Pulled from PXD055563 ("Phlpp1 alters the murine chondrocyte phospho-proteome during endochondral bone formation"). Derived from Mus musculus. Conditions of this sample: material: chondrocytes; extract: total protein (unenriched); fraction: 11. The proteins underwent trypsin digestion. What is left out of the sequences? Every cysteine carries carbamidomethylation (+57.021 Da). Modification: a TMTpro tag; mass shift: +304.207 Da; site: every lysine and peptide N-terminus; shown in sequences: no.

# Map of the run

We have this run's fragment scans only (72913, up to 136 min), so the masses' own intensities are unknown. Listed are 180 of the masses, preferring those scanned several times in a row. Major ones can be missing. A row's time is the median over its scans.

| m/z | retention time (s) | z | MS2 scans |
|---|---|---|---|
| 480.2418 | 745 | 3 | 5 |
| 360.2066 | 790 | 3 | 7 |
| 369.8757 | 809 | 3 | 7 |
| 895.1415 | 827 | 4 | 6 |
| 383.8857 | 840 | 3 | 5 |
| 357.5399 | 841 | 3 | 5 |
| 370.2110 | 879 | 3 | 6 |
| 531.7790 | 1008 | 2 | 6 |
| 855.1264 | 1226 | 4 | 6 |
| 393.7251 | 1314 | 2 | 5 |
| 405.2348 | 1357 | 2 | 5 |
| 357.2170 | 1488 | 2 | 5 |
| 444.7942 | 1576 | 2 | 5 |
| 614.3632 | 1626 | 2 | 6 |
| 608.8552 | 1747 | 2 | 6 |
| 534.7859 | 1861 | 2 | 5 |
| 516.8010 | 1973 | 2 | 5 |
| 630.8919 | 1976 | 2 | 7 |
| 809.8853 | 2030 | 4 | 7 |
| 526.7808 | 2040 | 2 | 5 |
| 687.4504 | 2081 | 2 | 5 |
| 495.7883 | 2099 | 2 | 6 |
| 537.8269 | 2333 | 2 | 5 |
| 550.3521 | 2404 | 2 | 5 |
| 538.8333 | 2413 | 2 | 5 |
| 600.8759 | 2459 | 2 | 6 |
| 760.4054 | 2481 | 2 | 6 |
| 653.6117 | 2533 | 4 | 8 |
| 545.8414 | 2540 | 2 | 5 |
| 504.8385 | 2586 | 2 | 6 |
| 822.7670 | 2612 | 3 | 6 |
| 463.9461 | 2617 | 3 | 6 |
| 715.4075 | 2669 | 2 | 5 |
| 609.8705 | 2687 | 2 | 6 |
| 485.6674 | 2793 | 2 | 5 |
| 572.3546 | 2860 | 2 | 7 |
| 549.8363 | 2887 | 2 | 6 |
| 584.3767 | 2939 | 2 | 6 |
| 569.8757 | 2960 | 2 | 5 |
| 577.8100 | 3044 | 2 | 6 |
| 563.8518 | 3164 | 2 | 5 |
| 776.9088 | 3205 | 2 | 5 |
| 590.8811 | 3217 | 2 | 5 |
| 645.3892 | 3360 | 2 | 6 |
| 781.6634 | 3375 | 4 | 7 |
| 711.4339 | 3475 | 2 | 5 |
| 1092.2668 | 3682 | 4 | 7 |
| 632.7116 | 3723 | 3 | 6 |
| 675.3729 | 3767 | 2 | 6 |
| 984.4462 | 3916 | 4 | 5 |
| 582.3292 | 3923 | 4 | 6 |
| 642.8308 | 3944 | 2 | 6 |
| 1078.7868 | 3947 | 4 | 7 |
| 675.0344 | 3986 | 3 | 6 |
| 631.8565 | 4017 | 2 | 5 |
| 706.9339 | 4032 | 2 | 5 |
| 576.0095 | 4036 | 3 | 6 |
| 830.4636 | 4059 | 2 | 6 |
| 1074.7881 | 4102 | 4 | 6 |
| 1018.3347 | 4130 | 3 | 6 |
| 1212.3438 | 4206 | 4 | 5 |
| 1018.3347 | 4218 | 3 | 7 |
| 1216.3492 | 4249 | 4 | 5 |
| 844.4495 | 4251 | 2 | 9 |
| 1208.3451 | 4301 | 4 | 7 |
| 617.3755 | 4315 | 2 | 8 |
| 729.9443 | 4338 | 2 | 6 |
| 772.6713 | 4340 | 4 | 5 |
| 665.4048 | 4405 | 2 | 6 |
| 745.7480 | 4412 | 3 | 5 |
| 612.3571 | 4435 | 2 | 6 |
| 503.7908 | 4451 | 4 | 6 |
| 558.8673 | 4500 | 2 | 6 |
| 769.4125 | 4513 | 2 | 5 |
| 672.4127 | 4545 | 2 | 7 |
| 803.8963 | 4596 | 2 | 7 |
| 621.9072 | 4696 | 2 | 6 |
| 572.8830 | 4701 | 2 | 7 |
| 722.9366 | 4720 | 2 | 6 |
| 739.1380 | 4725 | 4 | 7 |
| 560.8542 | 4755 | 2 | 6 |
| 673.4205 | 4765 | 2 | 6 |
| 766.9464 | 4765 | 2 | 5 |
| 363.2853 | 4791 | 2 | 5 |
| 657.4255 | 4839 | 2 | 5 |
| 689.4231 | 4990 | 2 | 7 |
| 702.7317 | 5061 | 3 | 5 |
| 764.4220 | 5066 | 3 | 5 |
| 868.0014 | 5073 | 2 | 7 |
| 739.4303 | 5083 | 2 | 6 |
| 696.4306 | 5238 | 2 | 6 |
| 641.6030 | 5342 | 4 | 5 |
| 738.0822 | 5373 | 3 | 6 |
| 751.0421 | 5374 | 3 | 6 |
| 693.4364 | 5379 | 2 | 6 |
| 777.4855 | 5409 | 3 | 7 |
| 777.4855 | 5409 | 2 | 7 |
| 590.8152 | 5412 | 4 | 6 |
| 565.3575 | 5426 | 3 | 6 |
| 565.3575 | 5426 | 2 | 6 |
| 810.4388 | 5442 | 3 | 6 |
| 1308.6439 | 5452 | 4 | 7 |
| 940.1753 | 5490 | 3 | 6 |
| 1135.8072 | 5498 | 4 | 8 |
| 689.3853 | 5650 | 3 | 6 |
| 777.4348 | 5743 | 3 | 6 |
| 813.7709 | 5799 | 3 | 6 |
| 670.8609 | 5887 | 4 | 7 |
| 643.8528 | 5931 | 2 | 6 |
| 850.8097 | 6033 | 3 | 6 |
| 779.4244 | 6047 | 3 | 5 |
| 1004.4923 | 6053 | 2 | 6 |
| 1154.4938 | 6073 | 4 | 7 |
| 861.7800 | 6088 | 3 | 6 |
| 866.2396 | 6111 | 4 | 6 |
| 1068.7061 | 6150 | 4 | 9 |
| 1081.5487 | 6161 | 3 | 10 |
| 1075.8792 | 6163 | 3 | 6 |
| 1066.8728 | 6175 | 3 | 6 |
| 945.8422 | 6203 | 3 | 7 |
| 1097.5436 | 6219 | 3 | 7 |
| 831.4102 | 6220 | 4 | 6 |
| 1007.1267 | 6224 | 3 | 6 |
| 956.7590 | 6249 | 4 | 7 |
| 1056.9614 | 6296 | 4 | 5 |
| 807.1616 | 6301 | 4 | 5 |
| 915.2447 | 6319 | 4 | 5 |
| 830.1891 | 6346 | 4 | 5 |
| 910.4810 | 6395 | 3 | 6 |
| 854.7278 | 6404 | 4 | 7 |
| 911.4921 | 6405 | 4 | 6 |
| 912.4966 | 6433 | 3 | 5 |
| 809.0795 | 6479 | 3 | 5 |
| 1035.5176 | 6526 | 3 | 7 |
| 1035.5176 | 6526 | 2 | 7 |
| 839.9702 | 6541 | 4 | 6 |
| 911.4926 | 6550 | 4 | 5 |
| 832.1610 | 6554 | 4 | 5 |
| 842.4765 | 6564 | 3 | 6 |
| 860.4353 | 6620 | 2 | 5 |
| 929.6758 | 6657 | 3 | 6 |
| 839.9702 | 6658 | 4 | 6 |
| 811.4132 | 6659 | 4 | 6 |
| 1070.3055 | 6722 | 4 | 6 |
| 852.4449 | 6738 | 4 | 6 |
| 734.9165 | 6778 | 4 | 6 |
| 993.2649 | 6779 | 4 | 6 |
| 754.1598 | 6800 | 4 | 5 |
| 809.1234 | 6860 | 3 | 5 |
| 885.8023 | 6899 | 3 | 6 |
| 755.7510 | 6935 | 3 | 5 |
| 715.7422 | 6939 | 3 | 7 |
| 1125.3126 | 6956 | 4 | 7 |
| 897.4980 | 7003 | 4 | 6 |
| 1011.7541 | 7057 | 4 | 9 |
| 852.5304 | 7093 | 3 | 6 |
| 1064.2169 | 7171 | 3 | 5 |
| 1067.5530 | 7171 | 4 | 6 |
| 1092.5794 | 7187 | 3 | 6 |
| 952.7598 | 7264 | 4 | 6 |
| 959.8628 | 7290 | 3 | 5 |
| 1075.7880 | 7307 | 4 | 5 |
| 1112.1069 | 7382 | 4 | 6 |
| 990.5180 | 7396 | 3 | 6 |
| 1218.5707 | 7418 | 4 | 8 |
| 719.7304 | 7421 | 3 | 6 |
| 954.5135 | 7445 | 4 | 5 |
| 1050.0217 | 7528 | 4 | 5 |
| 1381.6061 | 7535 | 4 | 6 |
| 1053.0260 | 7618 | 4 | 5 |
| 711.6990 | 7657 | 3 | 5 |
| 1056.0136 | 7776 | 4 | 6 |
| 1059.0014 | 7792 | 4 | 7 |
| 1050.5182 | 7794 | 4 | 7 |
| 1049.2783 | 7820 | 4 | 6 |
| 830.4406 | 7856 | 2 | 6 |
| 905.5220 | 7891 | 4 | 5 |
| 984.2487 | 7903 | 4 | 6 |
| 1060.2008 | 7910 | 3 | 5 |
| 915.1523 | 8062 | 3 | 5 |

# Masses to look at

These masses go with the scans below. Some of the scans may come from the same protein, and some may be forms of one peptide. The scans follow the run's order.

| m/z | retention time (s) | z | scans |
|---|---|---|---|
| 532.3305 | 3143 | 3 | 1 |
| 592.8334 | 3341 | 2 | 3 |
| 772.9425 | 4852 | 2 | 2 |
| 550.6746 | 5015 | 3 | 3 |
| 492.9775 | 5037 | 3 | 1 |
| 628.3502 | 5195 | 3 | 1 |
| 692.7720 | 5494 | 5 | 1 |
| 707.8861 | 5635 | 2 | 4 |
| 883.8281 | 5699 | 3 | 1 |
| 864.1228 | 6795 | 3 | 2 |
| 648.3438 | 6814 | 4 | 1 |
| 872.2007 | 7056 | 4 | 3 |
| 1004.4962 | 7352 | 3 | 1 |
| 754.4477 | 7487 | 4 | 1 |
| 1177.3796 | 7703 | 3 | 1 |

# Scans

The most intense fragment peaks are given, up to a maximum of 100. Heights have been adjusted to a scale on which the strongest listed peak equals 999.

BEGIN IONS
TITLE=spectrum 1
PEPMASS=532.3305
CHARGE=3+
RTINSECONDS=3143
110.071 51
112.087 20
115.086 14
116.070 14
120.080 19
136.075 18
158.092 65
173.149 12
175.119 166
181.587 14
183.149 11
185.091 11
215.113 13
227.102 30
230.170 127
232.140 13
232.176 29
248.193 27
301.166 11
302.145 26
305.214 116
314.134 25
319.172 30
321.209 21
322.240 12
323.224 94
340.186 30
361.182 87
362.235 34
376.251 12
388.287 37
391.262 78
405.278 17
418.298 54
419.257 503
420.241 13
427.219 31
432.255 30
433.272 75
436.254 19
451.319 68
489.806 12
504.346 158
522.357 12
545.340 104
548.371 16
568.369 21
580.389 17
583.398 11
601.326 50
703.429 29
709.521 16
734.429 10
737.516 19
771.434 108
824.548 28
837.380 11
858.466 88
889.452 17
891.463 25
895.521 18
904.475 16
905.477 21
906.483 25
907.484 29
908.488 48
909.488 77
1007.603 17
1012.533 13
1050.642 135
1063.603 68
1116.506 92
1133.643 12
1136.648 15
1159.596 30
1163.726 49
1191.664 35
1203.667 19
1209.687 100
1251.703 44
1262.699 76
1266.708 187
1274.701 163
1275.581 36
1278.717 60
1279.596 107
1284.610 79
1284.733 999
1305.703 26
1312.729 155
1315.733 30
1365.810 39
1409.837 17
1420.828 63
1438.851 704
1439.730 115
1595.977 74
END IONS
Peaks accounted for: 175.119: y1, 232.140: y2, 319.172: y3, 432.255: y4, 545.340: y5, 771.434: y7, 858.466: y8, 737.516: b1, 824.548: b2, 1050.642: b4, 1163.726: b5, 158.092: y1-NH3, 215.113: y2-NH3, 302.145: y3-NH3, 709.521: a1, 112.087: Imm-R-NH3, 305.214: cleaved tag
Sequences that fit: {"KSPEIISGR": "probable, 90%"}
Protein: Mitochondrial pyruvate carrier 1 (Mpc1, P63030)

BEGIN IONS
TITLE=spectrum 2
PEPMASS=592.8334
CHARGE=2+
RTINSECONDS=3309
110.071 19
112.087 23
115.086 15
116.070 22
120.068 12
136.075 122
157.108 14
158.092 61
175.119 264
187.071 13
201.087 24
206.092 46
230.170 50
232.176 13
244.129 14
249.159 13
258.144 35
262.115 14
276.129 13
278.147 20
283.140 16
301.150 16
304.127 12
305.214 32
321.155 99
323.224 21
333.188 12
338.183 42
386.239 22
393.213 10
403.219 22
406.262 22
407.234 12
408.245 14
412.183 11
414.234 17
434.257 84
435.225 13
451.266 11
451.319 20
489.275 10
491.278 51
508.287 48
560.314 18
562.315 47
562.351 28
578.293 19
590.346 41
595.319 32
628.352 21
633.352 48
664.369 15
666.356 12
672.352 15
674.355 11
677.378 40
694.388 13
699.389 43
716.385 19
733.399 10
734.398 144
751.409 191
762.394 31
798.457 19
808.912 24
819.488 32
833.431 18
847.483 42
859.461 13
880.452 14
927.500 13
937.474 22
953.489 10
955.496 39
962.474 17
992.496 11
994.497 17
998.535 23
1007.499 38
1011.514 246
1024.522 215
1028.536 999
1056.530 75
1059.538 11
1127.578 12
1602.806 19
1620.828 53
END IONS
Peaks accounted for: 175.119: y1, 338.183: y2, 451.266: y3, 508.287: y4, 595.319: y5, 694.388: y6, 751.409: y7, 434.257: b1, 491.278: b2, 590.346: b3, 677.378: b4, 734.398: b5, 847.483: b6, 157.108: y1-H2O, 158.092: y1-NH3, 321.155: y2-NH3, 578.293: y5-NH3, 733.399: y7-H2O, 716.385: b5-H2O, 406.262: a1, 562.351: a3, 819.488: a6, 244.129: int. GVS, 258.144: int. SGL, 301.150: int. GVSG, 112.087: Imm-R-NH3, 136.075: Imm-Y, 305.214: cleaved tag
Sequences that fit: {"EGVSGLYR": "secure, 99%"}
Protein: Mitochondrial adenyl nucleotide antiporter SLC25A24 (Slc25a24, Q8BMD8)

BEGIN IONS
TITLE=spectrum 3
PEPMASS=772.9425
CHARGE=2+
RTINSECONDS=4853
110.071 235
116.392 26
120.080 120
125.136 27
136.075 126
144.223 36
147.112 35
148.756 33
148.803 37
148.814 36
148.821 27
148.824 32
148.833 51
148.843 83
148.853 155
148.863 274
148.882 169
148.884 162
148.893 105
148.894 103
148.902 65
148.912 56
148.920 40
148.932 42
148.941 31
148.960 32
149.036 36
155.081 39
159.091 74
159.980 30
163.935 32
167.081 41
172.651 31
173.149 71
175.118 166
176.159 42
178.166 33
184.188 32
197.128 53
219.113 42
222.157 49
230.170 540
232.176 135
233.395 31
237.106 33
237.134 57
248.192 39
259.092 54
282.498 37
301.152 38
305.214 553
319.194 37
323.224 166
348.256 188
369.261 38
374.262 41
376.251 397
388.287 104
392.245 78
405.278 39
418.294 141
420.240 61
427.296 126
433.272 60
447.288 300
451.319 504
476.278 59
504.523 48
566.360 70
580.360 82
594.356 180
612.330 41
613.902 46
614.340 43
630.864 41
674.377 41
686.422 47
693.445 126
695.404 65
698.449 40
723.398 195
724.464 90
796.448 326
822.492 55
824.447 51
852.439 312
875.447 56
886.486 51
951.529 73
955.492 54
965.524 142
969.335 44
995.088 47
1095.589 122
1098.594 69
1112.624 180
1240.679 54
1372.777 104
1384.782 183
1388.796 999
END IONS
Peaks accounted for: 451.319: y1, 580.360: y2, 693.445: y3, 822.492: y4, 951.529: y5, 1098.594: y6, 376.251: b1, 447.288: b2, 594.356: b3, 723.398: b4, 852.439: b5, 965.524: b6, 348.256: a1, 566.360: a3, 695.404: a4, 824.447: a5, 120.080: Imm-F, 305.214: cleaved tag
Sequences that fit: {"AAFEELEK": "secure, 99%"}
Protein: Golgin subfamily A member 4 (Golga4, Q91VW5)

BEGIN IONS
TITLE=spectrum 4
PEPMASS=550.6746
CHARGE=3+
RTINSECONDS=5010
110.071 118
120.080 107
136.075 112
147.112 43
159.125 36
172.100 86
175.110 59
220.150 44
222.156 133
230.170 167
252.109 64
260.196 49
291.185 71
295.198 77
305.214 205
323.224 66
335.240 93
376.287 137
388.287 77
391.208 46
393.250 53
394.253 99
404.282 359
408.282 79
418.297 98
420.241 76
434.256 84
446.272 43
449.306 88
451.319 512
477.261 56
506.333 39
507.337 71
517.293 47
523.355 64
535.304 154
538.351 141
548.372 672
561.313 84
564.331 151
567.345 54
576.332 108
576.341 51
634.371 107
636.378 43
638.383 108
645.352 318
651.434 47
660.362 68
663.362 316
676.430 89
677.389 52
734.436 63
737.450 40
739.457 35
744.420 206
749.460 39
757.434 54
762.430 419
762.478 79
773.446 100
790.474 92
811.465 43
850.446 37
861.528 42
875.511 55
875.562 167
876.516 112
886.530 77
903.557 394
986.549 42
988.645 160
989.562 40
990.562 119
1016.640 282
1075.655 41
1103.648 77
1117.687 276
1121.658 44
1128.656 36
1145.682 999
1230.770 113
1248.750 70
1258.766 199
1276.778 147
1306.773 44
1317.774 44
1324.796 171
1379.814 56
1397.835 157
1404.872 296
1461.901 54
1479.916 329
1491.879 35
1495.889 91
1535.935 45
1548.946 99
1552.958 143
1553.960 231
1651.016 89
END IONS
Peaks accounted for: 451.319: y1, 548.372: y2, 676.430: y4, 1230.770: y10, 420.241: b1, 477.261: b2, 576.332: b3, 663.362: b4, 762.430: b5, 875.511: b6, 645.352: b4-H2O, 744.420: b5-H2O, 734.436: a5, 305.214: cleaved tag
Sequences that fit: {"DGVSVLVGAPK": "secure, 99%"}
Protein: Integrin alpha-5 (Itga5, P11688)

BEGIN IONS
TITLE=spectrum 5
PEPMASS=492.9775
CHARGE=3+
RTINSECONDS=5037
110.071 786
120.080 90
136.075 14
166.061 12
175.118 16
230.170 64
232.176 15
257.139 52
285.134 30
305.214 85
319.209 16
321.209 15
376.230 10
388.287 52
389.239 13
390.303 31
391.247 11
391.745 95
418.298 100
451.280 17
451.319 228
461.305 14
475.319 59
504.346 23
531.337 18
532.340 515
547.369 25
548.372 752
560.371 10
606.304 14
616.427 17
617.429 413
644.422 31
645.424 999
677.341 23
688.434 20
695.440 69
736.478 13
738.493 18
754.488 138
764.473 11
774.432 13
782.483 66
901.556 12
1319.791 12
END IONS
Peaks accounted for: 451.319: y1, 548.372: y2, 695.440: y3, 418.298: b1, 475.319: b2, 532.340: b3, 645.424: b4, 782.483: b5, 391.745: b5++, 764.473: b5-H2O, 390.303: a1, 504.346: a3, 617.429: a4, 754.488: a5, 257.139: int. HF-CO, 285.134: int. HF, 110.071: Imm-H, 120.080: Imm-F, 305.214: cleaved tag
Sequences that fit: {"LGGLHFPK": "secure, 99%"}
Protein: THO complex subunit 5 homolog (Thoc5, Q8BKT7)

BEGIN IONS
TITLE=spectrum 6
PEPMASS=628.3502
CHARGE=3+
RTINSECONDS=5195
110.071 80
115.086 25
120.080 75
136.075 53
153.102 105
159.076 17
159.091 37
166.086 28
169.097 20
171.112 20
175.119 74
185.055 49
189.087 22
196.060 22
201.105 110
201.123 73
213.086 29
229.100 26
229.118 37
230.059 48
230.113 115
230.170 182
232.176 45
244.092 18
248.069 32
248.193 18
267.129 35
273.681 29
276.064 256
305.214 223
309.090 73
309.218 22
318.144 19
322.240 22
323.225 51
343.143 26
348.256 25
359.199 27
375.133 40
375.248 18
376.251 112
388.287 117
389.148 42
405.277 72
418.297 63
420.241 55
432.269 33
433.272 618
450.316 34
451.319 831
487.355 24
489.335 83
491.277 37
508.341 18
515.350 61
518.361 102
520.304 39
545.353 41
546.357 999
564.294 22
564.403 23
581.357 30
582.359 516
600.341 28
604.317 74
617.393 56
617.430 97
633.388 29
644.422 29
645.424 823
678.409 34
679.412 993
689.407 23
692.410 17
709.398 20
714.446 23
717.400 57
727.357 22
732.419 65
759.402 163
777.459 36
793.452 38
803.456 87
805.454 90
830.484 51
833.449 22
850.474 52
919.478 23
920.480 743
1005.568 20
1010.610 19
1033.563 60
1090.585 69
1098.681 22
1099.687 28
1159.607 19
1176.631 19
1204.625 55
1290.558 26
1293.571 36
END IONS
Peaks accounted for: 451.319: y1, 582.359: y2, 679.412: y3, 793.452: y4, 850.474: y5, 433.272: b1, 546.357: b2, 645.424: b3, 805.454: b4, 920.480: b5, 1033.563: b6, 1090.585: b7, 1204.625: b8, 833.449: y5-NH3, 405.277: a1, 518.361: a2, 617.430: a3, 777.459: a4, 1005.568: a6, 1176.631: a8, 171.112: int. LG, 201.105: int. PM-CO, 201.123: int. DL-CO, 229.100: int. PM, 229.118: int. DL, 248.069: int. CD-CO, 276.064: int. CD, 343.143: int. NPM, 375.133: int. VCD, 389.148: int. CDL, 305.214: cleaved tag
Sequences that fit: {"QLVCDLGNPMK": "secure, 99%"}
Protein: Integrin alpha-5 (Itga5, P11688)

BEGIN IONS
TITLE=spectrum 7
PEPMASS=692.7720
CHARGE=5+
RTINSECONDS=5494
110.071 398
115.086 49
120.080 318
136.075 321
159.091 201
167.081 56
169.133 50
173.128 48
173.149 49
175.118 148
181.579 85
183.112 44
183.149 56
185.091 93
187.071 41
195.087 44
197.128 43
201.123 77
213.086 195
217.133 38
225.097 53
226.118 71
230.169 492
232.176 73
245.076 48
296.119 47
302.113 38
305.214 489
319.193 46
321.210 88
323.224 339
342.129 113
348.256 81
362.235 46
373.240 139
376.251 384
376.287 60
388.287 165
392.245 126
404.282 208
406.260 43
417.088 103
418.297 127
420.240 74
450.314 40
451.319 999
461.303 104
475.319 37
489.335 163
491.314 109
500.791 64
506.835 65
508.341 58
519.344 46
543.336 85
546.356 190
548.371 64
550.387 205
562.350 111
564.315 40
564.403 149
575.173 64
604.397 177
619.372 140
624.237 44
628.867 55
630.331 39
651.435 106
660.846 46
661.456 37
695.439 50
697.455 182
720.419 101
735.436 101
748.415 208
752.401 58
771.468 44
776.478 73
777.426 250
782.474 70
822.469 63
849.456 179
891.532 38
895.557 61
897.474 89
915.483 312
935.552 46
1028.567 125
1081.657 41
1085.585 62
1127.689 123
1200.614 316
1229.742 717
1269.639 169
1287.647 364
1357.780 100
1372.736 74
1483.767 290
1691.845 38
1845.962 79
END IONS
Peaks accounted for: 451.319: y1, 506.835: y3++, 1127.689: y4, 628.867: y5++, 1357.780: y6, 1845.962: y10, 915.483: b6, 1028.567: b7, 1085.585: b8, 1200.614: b9, 1287.647: b10, 897.474: b6-H2O, 1269.639: b10-H2O, 1483.767: b12-H2O, 342.129: int. PDE, 110.071: Imm-H, 120.080: Imm-F, 305.214: cleaved tag
Sequences that fit: {"HSTGIDIGDSLTIPDEFTEDEKK": "secure, 99%"}
Protein: Mitochondrial adenyl nucleotide antiporter SLC25A24 (Slc25a24, Q8BMD8)
Probable co-eluting peptide: SVLMSLK, charge 2, m/z 693.44; its peaks: 491.314: b2, 564.403: y2, 604.397: b3, 651.435: y3, 735.436: b4, 782.474: y4, 822.469: b5, 895.557: y5, 935.552: b6

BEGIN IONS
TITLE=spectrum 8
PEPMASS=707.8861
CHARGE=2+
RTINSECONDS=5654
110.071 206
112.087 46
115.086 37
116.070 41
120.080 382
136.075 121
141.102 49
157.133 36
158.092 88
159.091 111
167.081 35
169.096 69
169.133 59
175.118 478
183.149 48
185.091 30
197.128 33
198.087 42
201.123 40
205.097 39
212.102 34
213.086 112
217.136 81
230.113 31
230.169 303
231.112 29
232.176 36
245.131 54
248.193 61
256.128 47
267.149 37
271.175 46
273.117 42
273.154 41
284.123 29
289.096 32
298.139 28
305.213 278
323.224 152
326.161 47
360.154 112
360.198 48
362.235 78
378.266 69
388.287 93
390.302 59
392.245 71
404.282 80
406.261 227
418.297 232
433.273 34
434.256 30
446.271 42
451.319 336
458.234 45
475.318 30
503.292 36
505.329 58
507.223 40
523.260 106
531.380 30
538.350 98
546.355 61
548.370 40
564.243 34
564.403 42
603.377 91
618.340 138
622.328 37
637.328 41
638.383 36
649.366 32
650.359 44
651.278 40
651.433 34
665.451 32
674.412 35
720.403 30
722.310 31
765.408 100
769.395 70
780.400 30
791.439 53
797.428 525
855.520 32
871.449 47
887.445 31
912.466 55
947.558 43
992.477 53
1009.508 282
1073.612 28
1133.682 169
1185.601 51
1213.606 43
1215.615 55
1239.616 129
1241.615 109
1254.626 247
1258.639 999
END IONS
Peaks accounted for: 175.118: y1, 446.271: y4, 503.292: y5, 650.359: y6, 797.428: y7, 1009.508: y9, 406.261: b1, 618.340: b3, 765.408: b4, 158.092: y1-NH3, 271.175: y2-NH3, 780.400: y7-NH3, 992.477: y9-NH3, 378.266: a1, 475.318: a2, 360.154: int. PDF, 507.223: int. PDFF, 564.243: int. PDFFG, 651.278: int. PDFFGS, 112.087: Imm-R-NH3, 120.080: Imm-F, 305.213: cleaved tag
Sequences that fit: {"TPDFFGSALR": "secure, 99%"}
Protein: Integrin alpha-5 (Itga5, P11688)

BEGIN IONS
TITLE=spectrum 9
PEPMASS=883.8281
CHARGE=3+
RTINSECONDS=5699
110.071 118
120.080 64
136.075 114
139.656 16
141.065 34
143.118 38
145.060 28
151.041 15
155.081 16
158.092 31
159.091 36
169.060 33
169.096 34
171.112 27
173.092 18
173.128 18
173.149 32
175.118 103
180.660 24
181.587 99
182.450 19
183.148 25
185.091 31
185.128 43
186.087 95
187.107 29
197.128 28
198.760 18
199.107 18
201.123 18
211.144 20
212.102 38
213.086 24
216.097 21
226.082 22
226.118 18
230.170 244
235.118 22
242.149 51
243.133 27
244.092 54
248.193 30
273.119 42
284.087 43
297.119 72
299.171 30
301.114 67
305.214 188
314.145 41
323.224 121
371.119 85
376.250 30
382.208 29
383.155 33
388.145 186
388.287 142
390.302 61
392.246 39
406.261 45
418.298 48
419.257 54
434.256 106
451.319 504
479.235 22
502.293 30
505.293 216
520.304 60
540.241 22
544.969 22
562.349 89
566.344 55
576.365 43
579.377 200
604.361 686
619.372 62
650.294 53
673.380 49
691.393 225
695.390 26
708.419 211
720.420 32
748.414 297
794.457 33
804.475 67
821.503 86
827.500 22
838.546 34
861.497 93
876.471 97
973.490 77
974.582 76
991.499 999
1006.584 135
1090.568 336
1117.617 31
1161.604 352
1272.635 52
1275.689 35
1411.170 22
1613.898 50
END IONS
Peaks accounted for: 451.319: y1, 579.377: y2, 708.419: y3, 821.503: y4, 1006.584: y6, 434.256: b1, 505.293: b2, 604.361: b3, 691.393: b4, 748.414: b5, 876.471: b6, 991.499: b7, 1090.568: b8, 1161.604: b9, 562.349: y2-NH3, 804.475: y4-NH3, 1117.617: y7-NH3, 673.380: b4-H2O, 973.490: b7-H2O, 406.261: a1, 576.365: a3, 720.420: a5, 143.118: int. AV-CO, 145.060: int. SG, 158.092: int. GQ-CO, 169.096: int. VS-H2O, 171.112: int. AV, 185.128: int. AL, 186.087: int. GQ, 187.107: int. VS, 216.097: int. QD-CO, 242.149: int. LQ, 243.133: int. LE, 244.092: int. QD, 273.119: int. SGQ, 299.171: int. GLQ, 301.114: int. GQD, 314.145: int. QGQ, 388.145: int. SGQD, 305.214: cleaved tag
Sequences that fit: {"EAVSGQDVALAGLQGQLEQK": "secure, 99%"}
Protein: Golgin subfamily A member 4 (Golga4, Q91VW5)

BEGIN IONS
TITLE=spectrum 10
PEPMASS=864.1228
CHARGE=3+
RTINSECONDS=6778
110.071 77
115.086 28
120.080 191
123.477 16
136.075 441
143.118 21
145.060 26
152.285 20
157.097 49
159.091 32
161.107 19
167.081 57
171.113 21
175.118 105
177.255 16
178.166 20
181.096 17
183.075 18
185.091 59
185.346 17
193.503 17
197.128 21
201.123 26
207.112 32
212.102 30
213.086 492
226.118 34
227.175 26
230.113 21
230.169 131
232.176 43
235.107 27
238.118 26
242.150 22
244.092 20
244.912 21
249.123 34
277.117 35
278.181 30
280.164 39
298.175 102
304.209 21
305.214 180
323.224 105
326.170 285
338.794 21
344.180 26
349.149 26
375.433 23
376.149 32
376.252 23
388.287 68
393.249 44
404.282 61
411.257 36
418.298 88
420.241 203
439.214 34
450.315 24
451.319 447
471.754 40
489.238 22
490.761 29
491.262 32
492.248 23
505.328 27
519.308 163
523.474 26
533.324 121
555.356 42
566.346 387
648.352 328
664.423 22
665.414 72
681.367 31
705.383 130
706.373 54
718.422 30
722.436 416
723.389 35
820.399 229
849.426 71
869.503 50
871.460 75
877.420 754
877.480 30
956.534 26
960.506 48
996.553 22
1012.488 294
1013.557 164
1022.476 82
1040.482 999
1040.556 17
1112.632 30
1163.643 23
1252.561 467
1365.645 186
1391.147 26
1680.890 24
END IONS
Peaks accounted for: 451.319: y1, 566.346: y2, 665.414: y3, 722.436: y4, 869.503: y5, 956.534: y6, 1013.557: y7, 1112.632: y8, 420.241: b1, 533.324: b2, 648.352: b3, 820.399: b5, 877.420: b6, 1040.482: b7, 1252.561: b9, 1365.645: b10, 1022.476: b7-H2O, 505.328: a2, 849.426: a6, 1012.488: a7, 145.060: int. GS, 157.097: int. VG, 185.091: int. PD-CO, 207.112: int. SF-CO, 213.086: int. PD, 227.175: int. LI, 235.107: int. SF, 326.170: int. PDL, 349.149: int. GSFG, 376.149: int. YPD, 120.080: Imm-F, 136.075: Imm-Y, 305.214: cleaved tag
Sequences that fit: {"DLDGN(deam)GYPDLIVGSFGVDK": "secure, 99%"}
Protein: Integrin alpha-5 (Itga5, P11688)

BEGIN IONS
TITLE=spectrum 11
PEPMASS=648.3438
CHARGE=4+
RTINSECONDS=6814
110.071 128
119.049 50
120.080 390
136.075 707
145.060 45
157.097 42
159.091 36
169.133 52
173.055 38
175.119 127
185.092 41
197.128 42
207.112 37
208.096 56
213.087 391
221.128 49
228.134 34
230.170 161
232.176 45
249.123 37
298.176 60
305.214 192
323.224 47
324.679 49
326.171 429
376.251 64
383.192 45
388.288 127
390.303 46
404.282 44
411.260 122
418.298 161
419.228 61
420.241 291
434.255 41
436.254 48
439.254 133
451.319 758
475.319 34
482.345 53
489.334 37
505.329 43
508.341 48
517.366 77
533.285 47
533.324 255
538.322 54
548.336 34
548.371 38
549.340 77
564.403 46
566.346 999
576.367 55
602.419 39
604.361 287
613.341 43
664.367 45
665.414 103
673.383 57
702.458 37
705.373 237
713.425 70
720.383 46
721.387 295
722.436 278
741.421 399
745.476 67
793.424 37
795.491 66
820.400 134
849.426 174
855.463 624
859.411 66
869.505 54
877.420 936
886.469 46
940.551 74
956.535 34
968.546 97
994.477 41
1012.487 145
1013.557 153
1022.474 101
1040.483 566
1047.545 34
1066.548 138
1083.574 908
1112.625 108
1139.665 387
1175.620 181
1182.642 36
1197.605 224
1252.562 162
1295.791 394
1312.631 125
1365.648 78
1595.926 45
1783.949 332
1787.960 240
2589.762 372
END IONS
Same neutral mass as scan 10, in a different charge state. Shared peaks include scan 10's y1, y2, y3, y4, y5, y6, y7 and y8.
Peaks accounted for: 451.319: y1, 566.346: y2, 665.414: y3, 722.436: y4, 869.505: y5, 956.535: y6, 1013.557: y7, 1112.625: y8, 420.241: b1, 533.324: b2, 705.373: b4, 820.400: b5, 877.420: b6, 1040.483: b7, 1252.562: b9, 1365.648: b10, 548.336: y2-H2O, 859.411: b6-H2O, 1022.474: b7-H2O, 505.329: a2, 849.426: a6, 1012.487: a7, 145.060: int. GS, 157.097: int. VG, 173.055: int. DG, 185.092: int. PD-CO, 213.087: int. PD, 326.171: int. PDL, 439.254: int. PDLI, 538.322: int. PDLIV, 120.080: Imm-F, 136.075: Imm-Y, 305.214: cleaved tag
Sequences that fit: {"DLDGN(deam)GYPDLIVGSFGVDK": "secure, 99%"}
Protein: Integrin alpha-5 (Itga5, P11688)

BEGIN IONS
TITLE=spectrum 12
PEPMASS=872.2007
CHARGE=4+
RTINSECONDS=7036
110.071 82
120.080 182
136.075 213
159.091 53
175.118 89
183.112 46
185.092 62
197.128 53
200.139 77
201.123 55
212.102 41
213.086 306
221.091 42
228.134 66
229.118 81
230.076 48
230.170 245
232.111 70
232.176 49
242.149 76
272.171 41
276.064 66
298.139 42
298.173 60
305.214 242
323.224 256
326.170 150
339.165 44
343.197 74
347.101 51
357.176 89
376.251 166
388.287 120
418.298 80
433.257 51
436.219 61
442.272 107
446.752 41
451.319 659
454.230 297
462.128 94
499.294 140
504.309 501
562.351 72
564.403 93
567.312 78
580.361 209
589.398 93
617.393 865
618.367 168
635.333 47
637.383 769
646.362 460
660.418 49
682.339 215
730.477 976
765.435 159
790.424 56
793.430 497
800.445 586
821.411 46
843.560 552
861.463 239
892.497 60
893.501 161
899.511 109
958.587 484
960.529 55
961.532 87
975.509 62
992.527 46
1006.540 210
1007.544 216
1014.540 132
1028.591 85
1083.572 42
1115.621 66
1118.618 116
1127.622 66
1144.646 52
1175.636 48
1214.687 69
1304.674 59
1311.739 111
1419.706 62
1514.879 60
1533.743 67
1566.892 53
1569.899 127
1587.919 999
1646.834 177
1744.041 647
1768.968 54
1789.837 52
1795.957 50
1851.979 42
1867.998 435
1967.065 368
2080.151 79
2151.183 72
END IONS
Peaks accounted for: 451.319: y1, 580.361: y2, 637.383: y3, 800.445: y4, 899.511: y5, 1014.540: y6, 1127.622: y7, 376.251: b1, 504.309: b2, 617.393: b3, 730.477: b4, 843.560: b5, 958.587: b6, 1118.618: b7, 1175.636: b8, 1304.674: b9, 1419.706: b10, 1533.743: b11, 1646.834: b12, 562.351: y2-H2O, 1789.837: b13-NH3, 589.398: a3, 185.092: int. PD-CO, 197.128: int. VP, 200.139: int. NI-CO, 201.123: int. LD-CO, 213.086: int. PD, 221.091: int. YG, 228.134: int. NI, 229.118: int. LD, 230.076: int. DN, 242.149: int. QI, 276.064: int. DC, 326.170: int. PDL, 347.101: int. CGE, 357.176: int. DLQ, 454.230: int. PDLQ, 462.128: int. DCGE, 567.312: int. PDLQL, 682.339: int. PDLQLD, 136.075: Imm-Y, 305.214: cleaved tag
Sequences that fit: {"AQILLDCGEDNICVPDLQLDVYGEK": "secure, 99%"}
Protein: Integrin alpha-5 (Itga5, P11688)

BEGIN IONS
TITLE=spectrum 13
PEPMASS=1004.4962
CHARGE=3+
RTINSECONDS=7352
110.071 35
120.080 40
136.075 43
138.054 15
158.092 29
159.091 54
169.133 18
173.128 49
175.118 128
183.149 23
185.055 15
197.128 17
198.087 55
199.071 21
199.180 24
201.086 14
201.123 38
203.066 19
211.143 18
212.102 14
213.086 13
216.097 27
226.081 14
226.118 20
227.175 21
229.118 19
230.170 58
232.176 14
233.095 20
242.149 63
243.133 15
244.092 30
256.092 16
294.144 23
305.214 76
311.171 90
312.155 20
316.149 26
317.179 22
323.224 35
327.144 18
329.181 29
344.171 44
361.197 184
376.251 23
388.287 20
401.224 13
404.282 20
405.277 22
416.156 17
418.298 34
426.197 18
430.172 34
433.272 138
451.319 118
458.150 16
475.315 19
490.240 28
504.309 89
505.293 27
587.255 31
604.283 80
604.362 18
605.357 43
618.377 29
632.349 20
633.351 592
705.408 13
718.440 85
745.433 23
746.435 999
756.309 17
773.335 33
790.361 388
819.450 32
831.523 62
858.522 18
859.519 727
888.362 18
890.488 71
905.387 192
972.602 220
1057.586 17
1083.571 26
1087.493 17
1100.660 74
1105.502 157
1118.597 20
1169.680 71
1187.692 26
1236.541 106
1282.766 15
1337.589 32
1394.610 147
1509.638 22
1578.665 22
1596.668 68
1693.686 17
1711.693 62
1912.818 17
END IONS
Peaks accounted for: 175.118: y1, 361.197: y2, 490.240: y3, 604.283: y4, 790.361: y5, 905.387: y6, 1105.502: y8, 1236.541: y9, 1337.589: y10, 1394.610: y11, 1509.638: y12, 1596.668: y13, 1711.693: y14, 433.272: b1, 504.309: b2, 633.351: b3, 746.435: b4, 859.519: b5, 972.602: b6, 1100.660: b7, 1187.692: b8, 158.092: y1-NH3, 344.171: y2-NH3, 587.255: y4-NH3, 773.335: y5-NH3, 888.362: y6-NH3, 1087.493: y8-H2O, 1578.665: y13-H2O, 1693.686: y14-H2O, 1169.680: b8-H2O, 1282.766: b9-H2O, 405.277: a1, 605.357: a3, 718.440: a4, 831.523: a5, 173.128: int. SI-CO, 185.055: int. DS-H2O, 198.087: int. QS-H2O, 199.180: int. LI-CO, 201.086: int. AE, 201.123: int. SI, 203.066: int. DS, 216.097: int. QS, 226.081: int. NE-H2O, 227.175: int. LI, 229.118: int. ID, 233.095: int. TM, 242.149: int. LQ, 243.133: int. EL, 244.092: int. NE, 311.171: int. LQS-H2O, 316.149: int. SID, 329.181: int. LQS, 416.156: int. DWN, 430.172: int. WNE, 159.091: Imm-W, 305.214: cleaved tag
Sequences that fit: {"QAELILQSIDSDGTMTVDWNEWR": "secure, 99%"}
Protein: Mitochondrial adenyl nucleotide antiporter SLC25A24 (Slc25a24, Q8BMD8)

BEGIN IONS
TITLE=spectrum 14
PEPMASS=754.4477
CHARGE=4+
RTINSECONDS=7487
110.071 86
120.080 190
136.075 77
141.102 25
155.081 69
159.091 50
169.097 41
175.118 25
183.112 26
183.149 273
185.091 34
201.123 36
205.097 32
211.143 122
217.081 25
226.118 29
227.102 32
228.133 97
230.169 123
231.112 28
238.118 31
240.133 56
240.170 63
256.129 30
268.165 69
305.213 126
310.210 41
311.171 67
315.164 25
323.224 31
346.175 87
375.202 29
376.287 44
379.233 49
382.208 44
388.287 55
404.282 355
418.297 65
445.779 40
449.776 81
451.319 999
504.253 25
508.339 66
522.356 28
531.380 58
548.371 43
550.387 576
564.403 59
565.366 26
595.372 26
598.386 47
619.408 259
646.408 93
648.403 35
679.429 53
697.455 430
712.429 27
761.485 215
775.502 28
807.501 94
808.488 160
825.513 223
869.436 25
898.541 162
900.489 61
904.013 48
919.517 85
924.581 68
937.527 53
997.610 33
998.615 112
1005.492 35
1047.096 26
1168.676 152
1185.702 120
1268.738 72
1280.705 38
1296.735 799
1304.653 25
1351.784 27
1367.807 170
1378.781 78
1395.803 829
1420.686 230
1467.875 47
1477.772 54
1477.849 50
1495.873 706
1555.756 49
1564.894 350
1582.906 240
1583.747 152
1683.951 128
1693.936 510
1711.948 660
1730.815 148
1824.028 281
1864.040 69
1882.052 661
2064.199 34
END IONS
Peaks accounted for: 451.319: y1, 550.387: y2, 697.455: y3, 825.513: y4, 924.581: y5, 404.282: b1, 648.403: b3, 761.485: b4, 898.541: b5, 449.776: b5++, 997.610: b6, 1168.676: b8, 1296.735: b9, 1395.803: b10, 1824.028: b14, 807.501: y4-H2O, 808.488: y4-NH3, 1378.781: b10-NH3, 1477.849: b11-NH3, 904.013: b14-NH3++, 1864.040: b15-NH3, 376.287: a1, 1268.738: a9, 1367.807: a10, 155.081: int. GP, 183.149: int. PI-CO, 211.143: int. PI, 217.081: int. SE, 228.133: int. QV, 268.165: int. LGP, 310.210: int. PIV, 375.202: int. VQF, 110.071: Imm-H, 120.080: Imm-F, 305.213: cleaved tag
Sequences that fit: {"VPFIHVGNQVVSELGPIVQFVK": "secure, 99%"}
Protein: Metaxin-2 (Mtx2, O88441)

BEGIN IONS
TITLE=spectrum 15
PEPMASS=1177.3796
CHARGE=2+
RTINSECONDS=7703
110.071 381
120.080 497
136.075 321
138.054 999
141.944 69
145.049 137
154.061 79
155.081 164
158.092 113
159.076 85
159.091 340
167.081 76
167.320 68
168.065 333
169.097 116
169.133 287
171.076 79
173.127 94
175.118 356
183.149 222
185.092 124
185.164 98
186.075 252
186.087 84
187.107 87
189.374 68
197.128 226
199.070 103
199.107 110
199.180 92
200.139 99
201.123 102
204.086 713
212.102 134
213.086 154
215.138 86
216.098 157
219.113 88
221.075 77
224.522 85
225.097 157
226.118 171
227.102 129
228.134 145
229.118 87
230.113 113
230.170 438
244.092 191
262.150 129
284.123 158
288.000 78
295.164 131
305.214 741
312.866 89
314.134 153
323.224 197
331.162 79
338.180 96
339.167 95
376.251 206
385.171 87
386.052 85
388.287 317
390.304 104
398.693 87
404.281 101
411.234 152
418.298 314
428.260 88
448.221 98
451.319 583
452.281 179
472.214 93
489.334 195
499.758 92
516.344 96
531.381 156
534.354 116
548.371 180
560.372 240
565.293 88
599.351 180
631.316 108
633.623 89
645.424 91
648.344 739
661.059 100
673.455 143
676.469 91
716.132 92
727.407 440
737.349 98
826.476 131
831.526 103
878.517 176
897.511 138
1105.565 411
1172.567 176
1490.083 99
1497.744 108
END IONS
Peaks accounted for: -
Sequences that fit: not identified

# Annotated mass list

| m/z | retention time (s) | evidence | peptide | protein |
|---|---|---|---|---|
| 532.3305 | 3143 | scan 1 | KSPEIISGR | Mpc1 |
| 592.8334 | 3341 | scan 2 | EGVSGLYR | Slc25a24 |
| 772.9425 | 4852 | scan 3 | AAFEELEK | Golga4 |
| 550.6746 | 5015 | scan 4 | DGVSVLVGAPK | Itga5 |
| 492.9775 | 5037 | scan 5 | LGGLHFPK | Thoc5 |
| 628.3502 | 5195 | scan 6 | QLVCDLGNPMK | Itga5 |
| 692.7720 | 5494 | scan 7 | HSTGIDIGDSLTIPDEFTEDEKK | Slc25a24 |
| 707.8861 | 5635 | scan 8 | TPDFFGSALR | Itga5 |
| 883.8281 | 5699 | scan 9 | EAVSGQDVALAGLQGQLEQK | Golga4 |
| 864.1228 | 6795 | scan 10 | DLDGN(deam)GYPDLIVGSFGVDK | Itga5 |
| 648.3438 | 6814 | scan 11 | DLDGN(deam)GYPDLIVGSFGVDK | Itga5 |
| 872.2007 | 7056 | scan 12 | AQILLDCGEDNICVPDLQLDVYGEK | Itga5 |
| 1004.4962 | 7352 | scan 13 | QAELILQSIDSDGTMTVDWNEWR | Slc25a24 |
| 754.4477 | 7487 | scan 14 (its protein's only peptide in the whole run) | VPFIHVGNQVVSELGPIVQFVK | Mtx2 (rests on one peptide) |
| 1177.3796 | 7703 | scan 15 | unknown | - |

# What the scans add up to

- Scans 2, 7 and 13: 3 peptides of Mitochondrial adenyl nucleotide antiporter SLC25A24 (Slc25a24, Q8BMD8). These scans cover residues 126-148, 168-190 and 436-443 of its 475 residues.
- Scans 3 and 9: 2 peptides of Golgin subfamily A member 4 (Golga4, Q91VW5). These scans cover residues 431-438 and 1114-1133 of its 2238 residues.
- Scans 4, 6, 8, 10, 11 and 12: 5 peptides of Integrin alpha-5 (Itga5, P11688). These scans cover residues 75-85, 455-464, 468-486, 642-666 and 731-741 of its 1053 residues.